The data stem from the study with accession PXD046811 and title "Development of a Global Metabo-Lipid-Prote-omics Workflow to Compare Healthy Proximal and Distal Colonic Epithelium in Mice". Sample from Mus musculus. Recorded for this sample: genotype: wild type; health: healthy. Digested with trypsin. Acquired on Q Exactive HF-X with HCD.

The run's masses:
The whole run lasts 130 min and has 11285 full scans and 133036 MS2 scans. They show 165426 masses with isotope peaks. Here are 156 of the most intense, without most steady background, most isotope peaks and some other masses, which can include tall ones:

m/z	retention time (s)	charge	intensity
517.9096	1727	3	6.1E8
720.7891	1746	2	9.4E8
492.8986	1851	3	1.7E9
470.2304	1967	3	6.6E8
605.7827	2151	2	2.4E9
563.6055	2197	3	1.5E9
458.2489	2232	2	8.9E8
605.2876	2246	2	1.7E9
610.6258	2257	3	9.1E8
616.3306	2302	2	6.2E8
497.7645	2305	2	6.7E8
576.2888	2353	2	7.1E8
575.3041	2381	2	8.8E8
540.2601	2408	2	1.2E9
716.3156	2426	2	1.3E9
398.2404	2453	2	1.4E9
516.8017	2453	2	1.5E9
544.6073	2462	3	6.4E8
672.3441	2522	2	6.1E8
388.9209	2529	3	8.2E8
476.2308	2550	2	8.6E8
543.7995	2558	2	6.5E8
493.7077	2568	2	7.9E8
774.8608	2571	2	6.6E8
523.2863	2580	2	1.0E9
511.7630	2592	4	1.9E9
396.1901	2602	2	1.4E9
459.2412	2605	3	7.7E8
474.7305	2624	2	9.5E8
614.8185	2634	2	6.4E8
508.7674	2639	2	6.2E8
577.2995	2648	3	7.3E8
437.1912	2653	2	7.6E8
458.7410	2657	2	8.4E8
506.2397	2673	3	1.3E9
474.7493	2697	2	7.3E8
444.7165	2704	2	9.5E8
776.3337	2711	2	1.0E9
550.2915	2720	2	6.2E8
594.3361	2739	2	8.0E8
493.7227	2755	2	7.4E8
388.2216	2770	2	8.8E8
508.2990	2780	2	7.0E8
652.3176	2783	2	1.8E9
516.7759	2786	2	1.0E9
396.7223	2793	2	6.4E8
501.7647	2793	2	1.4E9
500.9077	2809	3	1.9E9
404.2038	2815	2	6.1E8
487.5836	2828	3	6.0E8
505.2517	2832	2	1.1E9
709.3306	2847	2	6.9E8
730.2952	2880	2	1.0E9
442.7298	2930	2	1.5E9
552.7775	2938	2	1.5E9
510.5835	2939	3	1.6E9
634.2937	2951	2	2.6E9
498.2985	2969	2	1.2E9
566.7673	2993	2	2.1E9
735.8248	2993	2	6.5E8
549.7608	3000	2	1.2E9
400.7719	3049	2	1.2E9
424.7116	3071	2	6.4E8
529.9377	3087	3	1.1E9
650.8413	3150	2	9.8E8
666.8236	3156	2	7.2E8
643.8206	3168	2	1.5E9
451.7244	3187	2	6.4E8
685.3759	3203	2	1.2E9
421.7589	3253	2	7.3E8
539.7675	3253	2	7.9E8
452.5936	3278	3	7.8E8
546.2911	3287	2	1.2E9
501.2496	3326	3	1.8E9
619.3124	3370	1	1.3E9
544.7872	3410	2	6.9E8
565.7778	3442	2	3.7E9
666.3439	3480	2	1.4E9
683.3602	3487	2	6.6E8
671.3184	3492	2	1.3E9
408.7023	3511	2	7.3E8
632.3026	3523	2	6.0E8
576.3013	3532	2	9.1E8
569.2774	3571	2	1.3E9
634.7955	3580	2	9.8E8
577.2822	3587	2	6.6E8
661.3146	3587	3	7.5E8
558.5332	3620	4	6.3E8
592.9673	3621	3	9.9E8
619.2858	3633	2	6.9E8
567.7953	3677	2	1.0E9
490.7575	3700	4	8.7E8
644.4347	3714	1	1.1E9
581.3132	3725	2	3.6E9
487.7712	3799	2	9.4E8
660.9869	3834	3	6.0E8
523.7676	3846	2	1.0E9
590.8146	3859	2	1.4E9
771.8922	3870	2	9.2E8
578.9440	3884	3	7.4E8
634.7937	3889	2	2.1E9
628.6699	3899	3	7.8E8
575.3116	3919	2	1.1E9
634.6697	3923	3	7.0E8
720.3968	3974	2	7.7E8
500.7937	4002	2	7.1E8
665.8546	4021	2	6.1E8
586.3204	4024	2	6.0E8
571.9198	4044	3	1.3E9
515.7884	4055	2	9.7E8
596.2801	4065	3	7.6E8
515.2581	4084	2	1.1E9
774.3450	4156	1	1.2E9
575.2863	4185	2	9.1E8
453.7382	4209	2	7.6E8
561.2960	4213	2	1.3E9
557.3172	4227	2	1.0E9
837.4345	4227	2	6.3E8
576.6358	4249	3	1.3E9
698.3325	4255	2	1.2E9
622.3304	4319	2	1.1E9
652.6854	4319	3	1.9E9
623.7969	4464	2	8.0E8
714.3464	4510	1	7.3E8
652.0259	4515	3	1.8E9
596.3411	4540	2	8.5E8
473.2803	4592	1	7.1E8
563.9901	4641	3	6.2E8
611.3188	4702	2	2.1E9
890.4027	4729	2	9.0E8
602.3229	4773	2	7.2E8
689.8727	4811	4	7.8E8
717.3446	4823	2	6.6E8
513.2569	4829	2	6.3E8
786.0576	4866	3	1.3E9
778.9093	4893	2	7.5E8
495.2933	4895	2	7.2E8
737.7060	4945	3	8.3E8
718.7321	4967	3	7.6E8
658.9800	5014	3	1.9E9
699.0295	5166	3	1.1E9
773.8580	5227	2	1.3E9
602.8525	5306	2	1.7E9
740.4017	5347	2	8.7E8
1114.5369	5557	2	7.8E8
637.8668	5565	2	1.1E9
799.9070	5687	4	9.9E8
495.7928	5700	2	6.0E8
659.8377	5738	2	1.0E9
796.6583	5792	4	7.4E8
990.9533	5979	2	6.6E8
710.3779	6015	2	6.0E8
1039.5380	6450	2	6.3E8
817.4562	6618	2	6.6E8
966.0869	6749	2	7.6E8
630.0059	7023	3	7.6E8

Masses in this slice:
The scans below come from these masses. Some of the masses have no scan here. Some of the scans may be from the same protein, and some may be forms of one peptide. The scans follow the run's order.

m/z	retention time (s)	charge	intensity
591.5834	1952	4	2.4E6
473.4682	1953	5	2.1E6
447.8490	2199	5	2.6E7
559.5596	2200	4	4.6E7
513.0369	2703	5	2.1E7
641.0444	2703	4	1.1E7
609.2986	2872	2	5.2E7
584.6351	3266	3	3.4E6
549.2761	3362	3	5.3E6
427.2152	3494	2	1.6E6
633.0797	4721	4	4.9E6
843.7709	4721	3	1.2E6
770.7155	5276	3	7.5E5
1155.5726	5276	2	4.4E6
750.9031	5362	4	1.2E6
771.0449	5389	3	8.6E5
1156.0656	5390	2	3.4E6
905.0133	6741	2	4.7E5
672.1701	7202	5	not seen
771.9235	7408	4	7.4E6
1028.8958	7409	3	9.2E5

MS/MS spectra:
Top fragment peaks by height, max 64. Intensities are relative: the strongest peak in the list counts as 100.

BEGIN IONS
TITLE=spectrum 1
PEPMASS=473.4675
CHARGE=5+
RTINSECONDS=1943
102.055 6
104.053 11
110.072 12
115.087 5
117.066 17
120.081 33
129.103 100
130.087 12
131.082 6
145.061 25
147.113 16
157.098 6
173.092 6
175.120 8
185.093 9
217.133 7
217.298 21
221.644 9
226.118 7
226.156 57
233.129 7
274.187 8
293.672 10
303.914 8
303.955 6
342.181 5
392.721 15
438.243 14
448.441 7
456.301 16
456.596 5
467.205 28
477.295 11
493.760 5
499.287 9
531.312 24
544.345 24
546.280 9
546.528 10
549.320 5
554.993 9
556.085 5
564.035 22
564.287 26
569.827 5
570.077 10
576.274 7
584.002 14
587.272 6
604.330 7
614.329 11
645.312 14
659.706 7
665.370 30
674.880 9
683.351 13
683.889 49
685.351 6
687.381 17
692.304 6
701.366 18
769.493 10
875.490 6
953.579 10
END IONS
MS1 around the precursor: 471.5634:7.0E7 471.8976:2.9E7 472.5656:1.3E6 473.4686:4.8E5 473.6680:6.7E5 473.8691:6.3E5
Explained peaks: 147.113 -> y1 +K, 544.345 -> y5, 769.493 -> y7 +PK, 953.579 -> y9 +PS, 477.295 -> y9^2+, 683.889 -> y13^2+, 531.312 -> y15^3+ +PK, 554.993 -> y16^3+ +A, 875.490 -> y17^2+ +S, 584.002 -> y17^3+, 665.370 -> y19^3+ +PF, 145.061 -> b2 +SG, 614.329 -> b6, 701.366 -> b7 +S, 129.103 -> y1-H2O, 130.087 -> y1-NH3, 674.880 -> y13-H2O^2+, 683.351 -> b7-H2O, 342.181 -> b7-H2O^2+, 117.066 -> a2, 120.081 -> immonium F
Call: SGPKPFSAPKPQTSPSPKPATKK - probable
From: Adenylyl cyclase-associated protein 1 (Cap1, P40124)

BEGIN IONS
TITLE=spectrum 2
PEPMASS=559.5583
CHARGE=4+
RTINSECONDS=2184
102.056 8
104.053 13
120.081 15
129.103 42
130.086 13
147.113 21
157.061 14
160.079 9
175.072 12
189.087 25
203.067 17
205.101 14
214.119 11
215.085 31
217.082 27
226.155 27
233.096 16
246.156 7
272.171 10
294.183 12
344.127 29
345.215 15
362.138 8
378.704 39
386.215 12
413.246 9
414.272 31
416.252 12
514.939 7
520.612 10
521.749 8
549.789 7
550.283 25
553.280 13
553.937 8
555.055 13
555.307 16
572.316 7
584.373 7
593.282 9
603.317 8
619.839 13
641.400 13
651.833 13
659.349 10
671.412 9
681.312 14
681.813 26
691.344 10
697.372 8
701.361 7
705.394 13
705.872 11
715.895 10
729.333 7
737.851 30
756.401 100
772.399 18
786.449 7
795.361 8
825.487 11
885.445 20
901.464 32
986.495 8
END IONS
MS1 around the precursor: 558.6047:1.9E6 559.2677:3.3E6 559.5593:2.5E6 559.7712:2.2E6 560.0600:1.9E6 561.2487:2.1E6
Compared with scan 1, the neutral mass is about 128.10 Da lighter. The peaks in common include that scan's b7 and y1. Shifted by that mass, divided by the ion's charge: that scan's y5 to 416.252 (y4 here), y7 to 641.400 (y6 here), y9 to 825.487 (y8 here), y9^2+ to 413.246 (y8^2+ here), y13^2+ to 619.839 (y12^2+ here).
Explained peaks: 147.113 -> y1 +K, 416.252 -> y4 +PAT, 641.400 -> y6 +PK, 825.487 -> y8 +PS, 413.246 -> y8^2+, 619.839 -> y12^2+, 701.361 -> b7, 772.399 -> b8 +A, 705.872 -> b14^2+, 129.103 -> y1-H2O, 130.086 -> y1-NH3, 603.317 -> b12-NH3^2+, 214.119 -> a3, 555.055 -> parent-H2O^4+, 555.307 -> parent-NH3^4+, 120.081 -> immonium F
Call: SGPKPFSAPKPQTSPSPKPATK - probable
From: Adenylyl cyclase-associated protein 1 (Cap1, P40124)

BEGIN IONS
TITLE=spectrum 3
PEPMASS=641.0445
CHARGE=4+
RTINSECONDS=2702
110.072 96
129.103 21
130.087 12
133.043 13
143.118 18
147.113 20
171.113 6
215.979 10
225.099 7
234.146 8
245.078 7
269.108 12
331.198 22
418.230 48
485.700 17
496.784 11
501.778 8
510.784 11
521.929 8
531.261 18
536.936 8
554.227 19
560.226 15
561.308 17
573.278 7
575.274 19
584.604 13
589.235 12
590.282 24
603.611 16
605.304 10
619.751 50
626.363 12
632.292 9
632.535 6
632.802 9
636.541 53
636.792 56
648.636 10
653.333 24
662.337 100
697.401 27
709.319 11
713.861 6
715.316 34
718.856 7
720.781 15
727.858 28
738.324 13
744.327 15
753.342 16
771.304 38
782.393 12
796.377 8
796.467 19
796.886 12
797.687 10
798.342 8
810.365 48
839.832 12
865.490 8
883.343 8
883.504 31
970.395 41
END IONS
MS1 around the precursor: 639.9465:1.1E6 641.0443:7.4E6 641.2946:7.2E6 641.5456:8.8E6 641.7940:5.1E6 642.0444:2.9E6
Explained peaks: 147.113 -> y1 +K, 234.146 -> y2 +S, 331.198 -> y3 +P, 418.230 -> y4 +S, 590.282 -> y6 +GD, 753.342 -> y7 +Y, 810.365 -> y8 +G, 970.395 -> y9 +C[Carbamidomethyl], 485.700 -> y9^2+, 554.227 -> y10^2+ +H, 619.751 -> y11^2+ +M, 720.781 -> y13^2+ +SD, 771.304 -> y14^2+ +T, 839.832 -> y15^2+ +H, 560.226 -> y15^3+, 883.343 -> y16^2+ +S, 589.235 -> y16^3+, 797.687 -> y22^3+, 171.113 -> b2 +AV, 626.363 -> b6, 697.401 -> b7 +A, 796.467 -> b8 +V, 883.504 -> b9 +S, 510.784 -> b10^2+ +H, 561.308 -> b11^2+ +T, 662.337 -> b13^2+ +SD, 727.858 -> b14^2+ +M, 531.261 -> b15^3+ +H, 584.604 -> b16^3+ +C[Carbamidomethyl], 603.611 -> b17^3+ +G, 715.316 -> b20^3+ +YGD, 744.327 -> b21^3+ +S, 129.103 -> y1-H2O, 130.087 -> y1-NH3, 865.490 -> b9-H2O, 501.778 -> b10-H2O^2+, 653.333 -> b13-H2O^2+, 718.856 -> b14-H2O^2+, 143.118 -> a2, 636.541 -> parent-H2O^4+, 636.792 -> parent-NH3^4+, 225.099 -> int SH, 269.108 -> int MH, 110.072 -> immonium H, 133.043 -> immonium C(cam)
Call: AVGRLEAVSHTSDMHC[Carbamidomethyl]GYGDSPSK - confident
From: Adenylyl cyclase-associated protein 1 (Cap1, P40124)

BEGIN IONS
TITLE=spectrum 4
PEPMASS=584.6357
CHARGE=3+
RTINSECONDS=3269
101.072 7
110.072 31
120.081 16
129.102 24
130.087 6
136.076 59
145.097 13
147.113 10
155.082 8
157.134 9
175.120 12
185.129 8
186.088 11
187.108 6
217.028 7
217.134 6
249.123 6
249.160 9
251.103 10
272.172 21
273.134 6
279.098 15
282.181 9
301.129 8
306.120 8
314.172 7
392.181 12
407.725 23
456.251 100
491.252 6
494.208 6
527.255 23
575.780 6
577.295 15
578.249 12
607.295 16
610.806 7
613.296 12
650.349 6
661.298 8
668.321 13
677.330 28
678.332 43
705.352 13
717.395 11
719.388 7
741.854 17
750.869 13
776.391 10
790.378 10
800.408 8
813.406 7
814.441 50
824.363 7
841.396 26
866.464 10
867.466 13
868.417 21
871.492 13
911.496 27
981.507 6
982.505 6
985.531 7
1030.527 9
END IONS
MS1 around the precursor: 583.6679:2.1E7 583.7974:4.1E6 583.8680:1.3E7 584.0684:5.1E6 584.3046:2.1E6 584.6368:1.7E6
Explained peaks: 175.120 -> y1 +R, 717.395 -> y7, 814.441 -> y8 +P, 407.725 -> y8^2+, 911.496 -> y9 +P, 456.251 -> y9^2+, 494.208 -> b5, 607.295 -> b6 +L, 678.332 -> b7 +A, 841.396 -> b8 +Y, 824.363 -> b8-NH3, 813.406 -> a8, 155.082 -> int PG, 157.134 -> int LA-CO, 185.129 -> int LA, 186.088 -> int AN, 110.072 -> immonium H, 136.076 -> immonium Y
Call: NHGANLAYPPGSTSPIR - probable
From: Basement membrane-specific heparan sulfate proteoglycan core protein (Hspg2, E9PZ16)

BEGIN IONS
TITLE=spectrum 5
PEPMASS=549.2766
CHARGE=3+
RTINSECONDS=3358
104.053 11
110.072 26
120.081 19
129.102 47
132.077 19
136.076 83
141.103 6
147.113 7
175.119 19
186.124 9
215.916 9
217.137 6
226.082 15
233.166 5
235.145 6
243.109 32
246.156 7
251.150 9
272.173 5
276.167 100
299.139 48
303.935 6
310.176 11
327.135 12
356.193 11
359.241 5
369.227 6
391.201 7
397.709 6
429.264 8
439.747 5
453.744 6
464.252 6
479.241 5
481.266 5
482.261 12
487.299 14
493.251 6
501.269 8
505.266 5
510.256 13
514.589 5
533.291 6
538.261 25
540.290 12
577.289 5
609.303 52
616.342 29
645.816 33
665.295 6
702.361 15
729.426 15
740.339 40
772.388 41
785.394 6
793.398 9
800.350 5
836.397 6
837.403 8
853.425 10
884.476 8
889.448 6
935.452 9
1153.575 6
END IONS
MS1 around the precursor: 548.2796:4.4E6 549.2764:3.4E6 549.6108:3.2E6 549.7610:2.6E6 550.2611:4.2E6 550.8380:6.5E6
Explained peaks: 175.119 -> y1 +R, 276.167 -> y2 +T, 538.261 -> y4 +FD, 609.303 -> y5 +A, 740.339 -> y6 +M, 853.425 -> y7 +L, 1153.575 -> y10 +GDK, 577.289 -> y10^2+, 645.816 -> y11^2+ +H, 702.361 -> y12^2+ +L, 243.109 -> b2 +NQ, 356.193 -> b3 +L, 493.251 -> b4 +H, 665.295 -> b6 +GD, 793.398 -> b7 +K, 453.744 -> b8^2+ +L, 836.397 -> y7-NH3, 482.261 -> y8-H2O^2+, 226.082 -> b2-NH3, 889.448 -> b8-NH3, 510.256 -> b9-H2O^2+, 251.150 -> int LH, 104.053 -> immonium M, 110.072 -> immonium H, 120.081 -> immonium F
Call: NQLHGDKLMAFDTR - confident
From: Guanine nucleotide-binding protein subunit alpha-13 (Gna13, P27601)

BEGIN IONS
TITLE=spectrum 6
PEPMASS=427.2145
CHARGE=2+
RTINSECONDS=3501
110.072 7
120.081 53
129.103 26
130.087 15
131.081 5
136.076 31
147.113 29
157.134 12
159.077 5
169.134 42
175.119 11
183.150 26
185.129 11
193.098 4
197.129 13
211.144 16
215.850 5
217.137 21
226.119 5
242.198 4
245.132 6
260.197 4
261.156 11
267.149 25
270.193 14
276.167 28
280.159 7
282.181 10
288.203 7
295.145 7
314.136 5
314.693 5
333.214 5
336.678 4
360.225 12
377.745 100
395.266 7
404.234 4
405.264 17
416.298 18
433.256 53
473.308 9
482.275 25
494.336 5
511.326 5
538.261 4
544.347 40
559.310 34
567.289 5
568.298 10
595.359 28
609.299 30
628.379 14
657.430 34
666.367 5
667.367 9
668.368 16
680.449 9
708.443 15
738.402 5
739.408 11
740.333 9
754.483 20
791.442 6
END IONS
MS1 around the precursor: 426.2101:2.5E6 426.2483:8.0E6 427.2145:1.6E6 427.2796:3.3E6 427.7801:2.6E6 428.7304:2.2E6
Compared with scan 5, the neutral mass is about 792.39 Da lighter. The peaks in common include scan 5's y1, y2, y4, y5 and y6.
Explained peaks: 175.119 -> y1 +R, 276.167 -> y2 +T, 538.261 -> y4 +FD, 609.299 -> y5 +A, 740.333 -> y6 +M, 245.132 -> b2 +LM, 217.137 -> a2, 120.081 -> immonium F
Call: LMAFDTR - confident
From: Guanine nucleotide-binding protein subunit alpha-13 (Gna13, P27601)
Likely co-fragmented peptide: RLYPPSAEYPDLRK (4+, m/z 426.98): 147.113 -> y1, 270.193 -> b2, 416.298 -> y3, 433.256 -> b3, 628.379 -> y5, 791.442 -> y6

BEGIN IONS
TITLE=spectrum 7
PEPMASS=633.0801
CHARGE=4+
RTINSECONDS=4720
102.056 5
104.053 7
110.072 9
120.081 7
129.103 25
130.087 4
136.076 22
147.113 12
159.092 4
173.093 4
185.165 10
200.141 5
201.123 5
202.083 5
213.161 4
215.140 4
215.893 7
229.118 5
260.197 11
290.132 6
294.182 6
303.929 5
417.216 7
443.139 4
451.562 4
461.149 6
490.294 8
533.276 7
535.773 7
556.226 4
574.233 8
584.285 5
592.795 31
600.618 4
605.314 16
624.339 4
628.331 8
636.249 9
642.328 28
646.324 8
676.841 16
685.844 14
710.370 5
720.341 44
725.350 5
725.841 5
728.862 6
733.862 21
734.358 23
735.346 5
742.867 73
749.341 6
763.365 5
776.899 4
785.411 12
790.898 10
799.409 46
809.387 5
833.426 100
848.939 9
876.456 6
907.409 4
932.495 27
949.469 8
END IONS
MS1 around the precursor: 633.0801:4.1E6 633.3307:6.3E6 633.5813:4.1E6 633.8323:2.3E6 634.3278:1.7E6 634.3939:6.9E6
Explained peaks: 147.113 -> y1 +K, 260.197 -> y2 +L, 605.314 -> y5 +DTE, 720.341 -> y6 +D, 833.426 -> y7 +I, 417.216 -> y7^2+, 932.495 -> y8 +V, 535.773 -> b8^2+, 592.795 -> b9^2+ +N, 642.328 -> b10^2+ +V, 685.844 -> b11^2+ +S, 742.867 -> b12^2+ +N, 799.409 -> b13^2+ +L, 533.276 -> b13^3+, 848.939 -> b14^2+ +V, 129.103 -> y1-H2O, 130.087 -> y1-NH3, 584.285 -> b9-NH3^2+, 676.841 -> b11-H2O^2+, 733.862 -> b12-H2O^2+, 734.358 -> b12-NH3^2+, 790.898 -> b13-NH3^2+, 185.165 -> int LV-CO, 201.123 -> int VE-CO, 202.083 -> int SN, 213.161 -> int LV, 229.118 -> int VE, 461.149 -> int DDTE, 102.056 -> immonium E, 159.092 -> immonium W
Call: KWRVENQENVSNLVIDDTELK - confident
From: Adenylyl cyclase-associated protein 1 (Cap1, P40124)

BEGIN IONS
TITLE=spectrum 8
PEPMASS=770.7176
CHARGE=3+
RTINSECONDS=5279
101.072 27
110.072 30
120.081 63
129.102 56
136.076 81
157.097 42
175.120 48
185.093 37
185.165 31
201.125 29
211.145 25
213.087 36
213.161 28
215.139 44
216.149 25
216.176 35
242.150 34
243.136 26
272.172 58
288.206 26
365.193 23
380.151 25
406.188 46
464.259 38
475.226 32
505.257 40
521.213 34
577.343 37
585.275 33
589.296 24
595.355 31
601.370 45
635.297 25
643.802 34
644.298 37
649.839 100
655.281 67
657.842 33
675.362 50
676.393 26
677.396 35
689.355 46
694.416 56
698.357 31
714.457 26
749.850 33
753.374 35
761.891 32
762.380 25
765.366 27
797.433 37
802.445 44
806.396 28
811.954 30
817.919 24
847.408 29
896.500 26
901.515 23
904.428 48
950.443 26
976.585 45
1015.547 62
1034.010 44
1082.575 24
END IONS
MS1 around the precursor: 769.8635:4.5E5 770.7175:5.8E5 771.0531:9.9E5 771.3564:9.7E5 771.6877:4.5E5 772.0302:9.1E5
Explained peaks: 175.120 -> y1 +R, 406.188 -> y3 +C[Carbamidomethyl]A, 505.257 -> y4 +V, 675.362 -> y6 +GL, 847.408 -> y8 +GD, 904.428 -> y9 +G, 643.802 -> y13^2+, 185.093 -> b2 +SP, 694.416 -> b7, 577.343 -> b6-H2O, 157.097 -> a2, 644.298 -> y13^2+ isotope
Call: SPPTVLVIC[Carbamidomethyl]GPGNNGGDGLVC[Carbamidomethyl]AR - probable
From: NAD(P)H-hydrate epimerase (Naxe, Q8K4Z3)

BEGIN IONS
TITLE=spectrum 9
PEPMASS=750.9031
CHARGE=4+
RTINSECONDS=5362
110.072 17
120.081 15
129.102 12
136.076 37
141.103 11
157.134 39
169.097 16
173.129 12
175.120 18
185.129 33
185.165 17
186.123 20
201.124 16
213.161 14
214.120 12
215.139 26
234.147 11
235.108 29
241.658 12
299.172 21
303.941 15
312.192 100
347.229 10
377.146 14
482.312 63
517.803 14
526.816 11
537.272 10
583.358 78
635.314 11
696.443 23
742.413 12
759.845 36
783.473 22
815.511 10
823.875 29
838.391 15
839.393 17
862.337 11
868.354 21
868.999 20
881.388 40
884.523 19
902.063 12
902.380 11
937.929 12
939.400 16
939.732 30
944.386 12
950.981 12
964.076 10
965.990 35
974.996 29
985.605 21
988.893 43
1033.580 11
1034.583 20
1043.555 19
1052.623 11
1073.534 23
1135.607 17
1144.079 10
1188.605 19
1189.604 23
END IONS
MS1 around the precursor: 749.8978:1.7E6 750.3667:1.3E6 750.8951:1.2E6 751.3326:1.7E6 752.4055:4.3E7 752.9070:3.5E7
Explained peaks: 175.120 -> y1 +R, 482.312 -> y4 +PPI, 241.658 -> y4^2+, 583.358 -> y5 +T, 696.443 -> y6 +I, 783.473 -> y7 +S, 884.523 -> y8 +T, 1052.623 -> y10 +PA, 526.816 -> y10^2+, 974.996 -> b19^2+, 517.803 -> y10-H2O^2+, 965.990 -> b19-H2O^2+, 1144.079 -> b23-H2O^2+, 312.192 -> int ITP, 110.072 -> immonium H, 136.076 -> immonium Y
Call: EASIVVSVLHSPHSGPSYTPATSITPPIR - probable
From: Basement membrane-specific heparan sulfate proteoglycan core protein (Hspg2, E9PZ16)

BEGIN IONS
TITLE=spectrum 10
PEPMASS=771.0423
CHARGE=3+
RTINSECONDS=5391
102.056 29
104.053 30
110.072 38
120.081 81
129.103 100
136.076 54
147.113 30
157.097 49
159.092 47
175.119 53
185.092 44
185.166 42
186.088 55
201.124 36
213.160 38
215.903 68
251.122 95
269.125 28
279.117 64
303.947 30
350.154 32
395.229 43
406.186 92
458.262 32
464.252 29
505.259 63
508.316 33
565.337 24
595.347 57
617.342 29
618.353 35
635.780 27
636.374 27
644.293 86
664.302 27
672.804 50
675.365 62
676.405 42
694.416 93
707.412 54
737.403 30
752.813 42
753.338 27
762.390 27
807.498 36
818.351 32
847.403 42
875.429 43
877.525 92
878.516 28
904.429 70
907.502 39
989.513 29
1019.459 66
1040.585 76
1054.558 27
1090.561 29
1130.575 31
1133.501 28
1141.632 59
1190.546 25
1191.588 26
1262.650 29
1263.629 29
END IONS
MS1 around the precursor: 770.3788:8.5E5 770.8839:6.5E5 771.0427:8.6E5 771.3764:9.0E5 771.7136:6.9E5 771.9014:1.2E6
Relative to scan 8, the neutral mass is about 0.97 Da heavier. Recurring here: scan 8's b2, b7, y1, y3, y4, y6, y8 and y9. Shifted by that mass, divided by the ion's charge: scan 8's y13^2+ to 644.293.
Explained peaks: 175.119 -> y1 +R, 406.186 -> y3 +C[Carbamidomethyl]A, 505.259 -> y4 +V, 675.365 -> y6 +GL, 847.403 -> y8 +GD, 904.429 -> y9 +G, 1019.459 -> y10 +N[Deamidated], 1133.501 -> y11 +N, 644.293 -> y13^2+ +PG, 672.804 -> y14^2+ +G, 752.813 -> y15^2+ +C[Carbamidomethyl], 185.092 -> b2 +SP, 595.347 -> b6, 694.416 -> b7 +V, 807.498 -> b8 +I, 635.780 -> y13-NH3^2+, 464.252 -> b5-H2O, 676.405 -> b7-H2O, 157.097 -> a2, 269.125 -> int PGN, 395.229 -> int PPTV, 508.316 -> int PPTVL
Call: SPPTVLVIC[Carbamidomethyl]GPGNN[Deamidated]GGDGLVC[Carbamidomethyl]AR - confident
From: NAD(P)H-hydrate epimerase (Naxe, Q8K4Z3)

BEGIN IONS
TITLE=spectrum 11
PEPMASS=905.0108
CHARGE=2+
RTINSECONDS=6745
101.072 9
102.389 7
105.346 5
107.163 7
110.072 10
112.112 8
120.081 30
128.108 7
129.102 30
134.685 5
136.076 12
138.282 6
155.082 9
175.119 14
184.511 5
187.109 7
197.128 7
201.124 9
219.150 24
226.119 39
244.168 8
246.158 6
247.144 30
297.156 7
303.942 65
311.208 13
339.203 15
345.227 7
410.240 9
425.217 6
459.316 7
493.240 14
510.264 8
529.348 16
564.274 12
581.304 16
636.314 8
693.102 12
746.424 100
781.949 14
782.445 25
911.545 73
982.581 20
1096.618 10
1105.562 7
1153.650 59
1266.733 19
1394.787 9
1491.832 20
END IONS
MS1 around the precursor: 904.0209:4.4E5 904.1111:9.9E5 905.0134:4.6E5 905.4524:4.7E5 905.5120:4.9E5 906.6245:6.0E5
Explained peaks: 175.119 -> y1 +R, 246.158 -> y2 +A, 345.227 -> y3 +V, 529.348 -> y5 +AL, 911.545 -> y8 +PWV, 982.581 -> y9 +A, 1096.618 -> y10 +N, 1153.650 -> y11 +G, 1266.733 -> y12 +L, 1394.787 -> y14 +GA, 1491.832 -> y15 +P, 746.424 -> y15^2+, 781.949 -> y16^2+ +A, 247.144 -> b2 +FV, 219.150 -> a2, 155.082 -> int PG, 226.119 -> int APG, 297.156 -> int APGA, 339.203 -> int PGAL, 510.264 -> int PGALGN, 120.081 -> immonium F, 782.445 -> y16^2+ isotope
Call: FVAPGALGNAPWVALVAR - confident
From: E3 ubiquitin-protein ligase RNF149 (Rnf149, Q3U2C5)

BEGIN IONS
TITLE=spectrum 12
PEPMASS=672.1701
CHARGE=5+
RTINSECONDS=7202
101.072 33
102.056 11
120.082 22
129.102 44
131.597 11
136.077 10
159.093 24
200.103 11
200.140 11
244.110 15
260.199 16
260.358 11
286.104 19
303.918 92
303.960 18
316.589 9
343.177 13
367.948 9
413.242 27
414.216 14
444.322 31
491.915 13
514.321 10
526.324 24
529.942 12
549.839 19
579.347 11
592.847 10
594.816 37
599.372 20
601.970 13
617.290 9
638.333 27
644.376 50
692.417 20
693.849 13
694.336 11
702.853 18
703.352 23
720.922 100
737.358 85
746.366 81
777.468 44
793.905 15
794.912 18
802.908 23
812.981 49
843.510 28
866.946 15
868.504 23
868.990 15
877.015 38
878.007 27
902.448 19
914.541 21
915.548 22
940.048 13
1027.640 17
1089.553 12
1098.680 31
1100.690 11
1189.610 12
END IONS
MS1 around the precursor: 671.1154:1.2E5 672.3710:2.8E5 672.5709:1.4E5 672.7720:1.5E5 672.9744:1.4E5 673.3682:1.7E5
Explained peaks: 644.376 -> y6, 843.510 -> y8 +AK, 914.541 -> y9 +A, 1027.640 -> y10 +L, 514.321 -> y10^2+, 1098.680 -> y11 +A, 549.839 -> y11^2+, 599.372 -> y12^2+ +V, 692.417 -> y13^2+ +W, 720.922 -> y14^2+ +G, 777.468 -> y15^2+ +L, 812.981 -> y16^2+ +A, 877.015 -> y17^2+ +Q, 1089.553 -> b10, 594.816 -> b11^2+ +V, 638.333 -> b12^2+ +S, 702.853 -> b13^2+ +E, 746.366 -> b14^2+ +S, 802.908 -> b15^2+ +I, 866.946 -> b16^2+ +Q, 902.448 -> b17^2+ +A, 601.970 -> b17^3+, 129.102 -> y1-H2O, 868.504 -> y17-NH3^2+, 693.849 -> b13-H2O^2+, 694.336 -> b13-NH3^2+, 737.358 -> b14-H2O^2+, 793.905 -> b15-H2O^2+, 200.103 -> int QA, 200.140 -> int AK, 244.110 -> int GW, 343.177 -> int GWV, 414.216 -> int GWVA, 101.072 -> immonium Q, 102.056 -> immonium E, 120.082 -> immonium F, 159.093 -> immonium W, 703.352 -> b13^2+ isotope, 915.548 -> y9 isotope
Call: GSKFFNHLSAVSESIQALGWVALAAKPGPFVK - confident
From: Adenylyl cyclase-associated protein 1 (Cap1, P40124)

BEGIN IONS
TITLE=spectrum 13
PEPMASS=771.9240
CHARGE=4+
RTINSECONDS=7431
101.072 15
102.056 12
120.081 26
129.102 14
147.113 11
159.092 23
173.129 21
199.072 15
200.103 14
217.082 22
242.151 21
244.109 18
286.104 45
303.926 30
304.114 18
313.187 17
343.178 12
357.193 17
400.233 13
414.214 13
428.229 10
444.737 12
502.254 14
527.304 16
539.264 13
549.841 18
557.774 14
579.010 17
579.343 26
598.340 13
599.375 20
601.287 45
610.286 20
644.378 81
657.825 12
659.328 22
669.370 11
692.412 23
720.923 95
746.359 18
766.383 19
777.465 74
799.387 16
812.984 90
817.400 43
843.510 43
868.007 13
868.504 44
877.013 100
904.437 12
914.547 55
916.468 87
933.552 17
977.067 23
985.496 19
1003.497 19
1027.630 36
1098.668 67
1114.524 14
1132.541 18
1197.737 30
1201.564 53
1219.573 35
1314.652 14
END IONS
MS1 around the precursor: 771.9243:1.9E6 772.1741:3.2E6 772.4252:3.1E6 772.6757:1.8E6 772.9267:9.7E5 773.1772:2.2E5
Against scan 12, the neutral mass is about 272.15 Da lighter. The peaks in common include scan 12's y11, y11^2+, y12^2+, y13^2+, y14^2+, y15^2+, y16^2+ and y17^2+. Moved by the same mass, divided by the ion's charge: scan 12's b10 to 817.400 (b7 here), b12^2+ to 502.254 (b9^2+ here), b14^2+ to 610.286 (b11^2+ here), b17^2+ to 766.383 (b14^2+ here).
Explained peaks: 147.113 -> y1 +K, 644.378 -> y6, 843.510 -> y8 +AK, 914.547 -> y9 +A, 1027.630 -> y10 +L, 1098.668 -> y11 +A, 549.841 -> y11^2+, 1197.737 -> y12 +V, 599.375 -> y12^2+, 692.412 -> y13^2+ +W, 720.923 -> y14^2+ +G, 777.465 -> y15^2+ +L, 812.984 -> y16^2+ +A, 877.013 -> y17^2+ +Q, 933.552 -> y18^2+ +I, 977.067 -> y19^2+ +S, 659.328 -> b5, 746.359 -> b6 +S, 817.400 -> b7 +A, 916.468 -> b8 +V, 1003.497 -> b9 +S, 502.254 -> b9^2+, 1132.541 -> b10 +E, 1219.573 -> b11 +S, 610.286 -> b11^2+, 766.383 -> b14^2+ +IQA, 129.102 -> y1-H2O, 868.504 -> y17-NH3^2+, 799.387 -> b7-H2O, 985.496 -> b9-H2O, 1114.524 -> b10-H2O, 557.774 -> b10-H2O^2+, 1201.564 -> b11-H2O, 601.287 -> b11-H2O^2+, 1314.652 -> b12-H2O, 657.825 -> b12-H2O^2+, 199.072 -> int SE-H2O, 200.103 -> int QA, 217.082 -> int SE, 242.151 -> int IQ, 244.109 -> int GW, 286.104 -> int SES-H2O, 304.114 -> int SES, 313.187 -> int IQA, 343.178 -> int GWV, 357.193 -> int LGW, 414.214 -> int GWVA, 428.229 -> int ALGW, 101.072 -> immonium Q, 102.056 -> immonium E, 120.081 -> immonium F, 159.092 -> immonium W
Call: FFNHLSAVSESIQALGWVALAAKPGPFVK - confident
From: Adenylyl cyclase-associated protein 1 (Cap1, P40124)

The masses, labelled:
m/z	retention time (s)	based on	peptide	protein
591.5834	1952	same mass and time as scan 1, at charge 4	SGPKPFSAPKPQTSPSPKPATKK	Cap1
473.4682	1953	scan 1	SGPKPFSAPKPQTSPSPKPATKK	Cap1
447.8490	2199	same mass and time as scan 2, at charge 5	SGPKPFSAPKPQTSPSPKPATK	Cap1
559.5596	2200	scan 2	SGPKPFSAPKPQTSPSPKPATK	Cap1
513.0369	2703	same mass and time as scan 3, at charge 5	AVGRLEAVSHTSDMHC[Carbamidomethyl]GYGDSPSK	Cap1
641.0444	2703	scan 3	AVGRLEAVSHTSDMHC[Carbamidomethyl]GYGDSPSK	Cap1
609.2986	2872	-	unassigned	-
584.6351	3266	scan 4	NHGANLAYPPGSTSPIR	Hspg2
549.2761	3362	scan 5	NQLHGDKLMAFDTR	Gna13
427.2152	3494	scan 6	LMAFDTR	Gna13
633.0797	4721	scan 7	KWRVENQENVSNLVIDDTELK	Cap1
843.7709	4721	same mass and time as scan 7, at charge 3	KWRVENQENVSNLVIDDTELK	Cap1
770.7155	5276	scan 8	SPPTVLVIC[Carbamidomethyl]GPGNNGGDGLVC[Carbamidomethyl]AR	Naxe
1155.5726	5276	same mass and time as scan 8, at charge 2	SPPTVLVIC[Carbamidomethyl]GPGNNGGDGLVC[Carbamidomethyl]AR	Naxe
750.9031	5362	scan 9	EASIVVSVLHSPHSGPSYTPATSITPPIR	Hspg2
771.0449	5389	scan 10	SPPTVLVIC[Carbamidomethyl]GPGNN[Deamidated]GGDGLVC[Carbamidomethyl]AR	Naxe
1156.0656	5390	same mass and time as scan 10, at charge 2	SPPTVLVIC[Carbamidomethyl]GPGNN[Deamidated]GGDGLVC[Carbamidomethyl]AR	Naxe
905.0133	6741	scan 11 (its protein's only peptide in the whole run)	FVAPGALGNAPWVALVAR	Rnf149 (rests on one peptide)
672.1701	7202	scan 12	GSKFFNHLSAVSESIQALGWVALAAKPGPFVK	Cap1
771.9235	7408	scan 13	FFNHLSAVSESIQALGWVALAAKPGPFVK	Cap1
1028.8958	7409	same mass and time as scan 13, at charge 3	FFNHLSAVSESIQALGWVALAAKPGPFVK	Cap1

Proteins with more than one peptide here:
- Scans 1, 2, 3, 7, 12 and 13: 6 peptides of Adenylyl cyclase-associated protein 1 (Cap1, P40124). These scans cover residues 14-37, 123-154, 294-316 and 327-347 of its 474 residues.
- Scans 4 and 9: 2 peptides of Basement membrane-specific heparan sulfate proteoglycan core protein (Hspg2, E9PZ16). These scans cover residues 2126-2154 and 2328-2344 of its 4383 residues.
- Scans 5 and 6: 2 peptides of Guanine nucleotide-binding protein subunit alpha-13 (Gna13, P27601). These scans cover residues 115-128 of its 377 residues.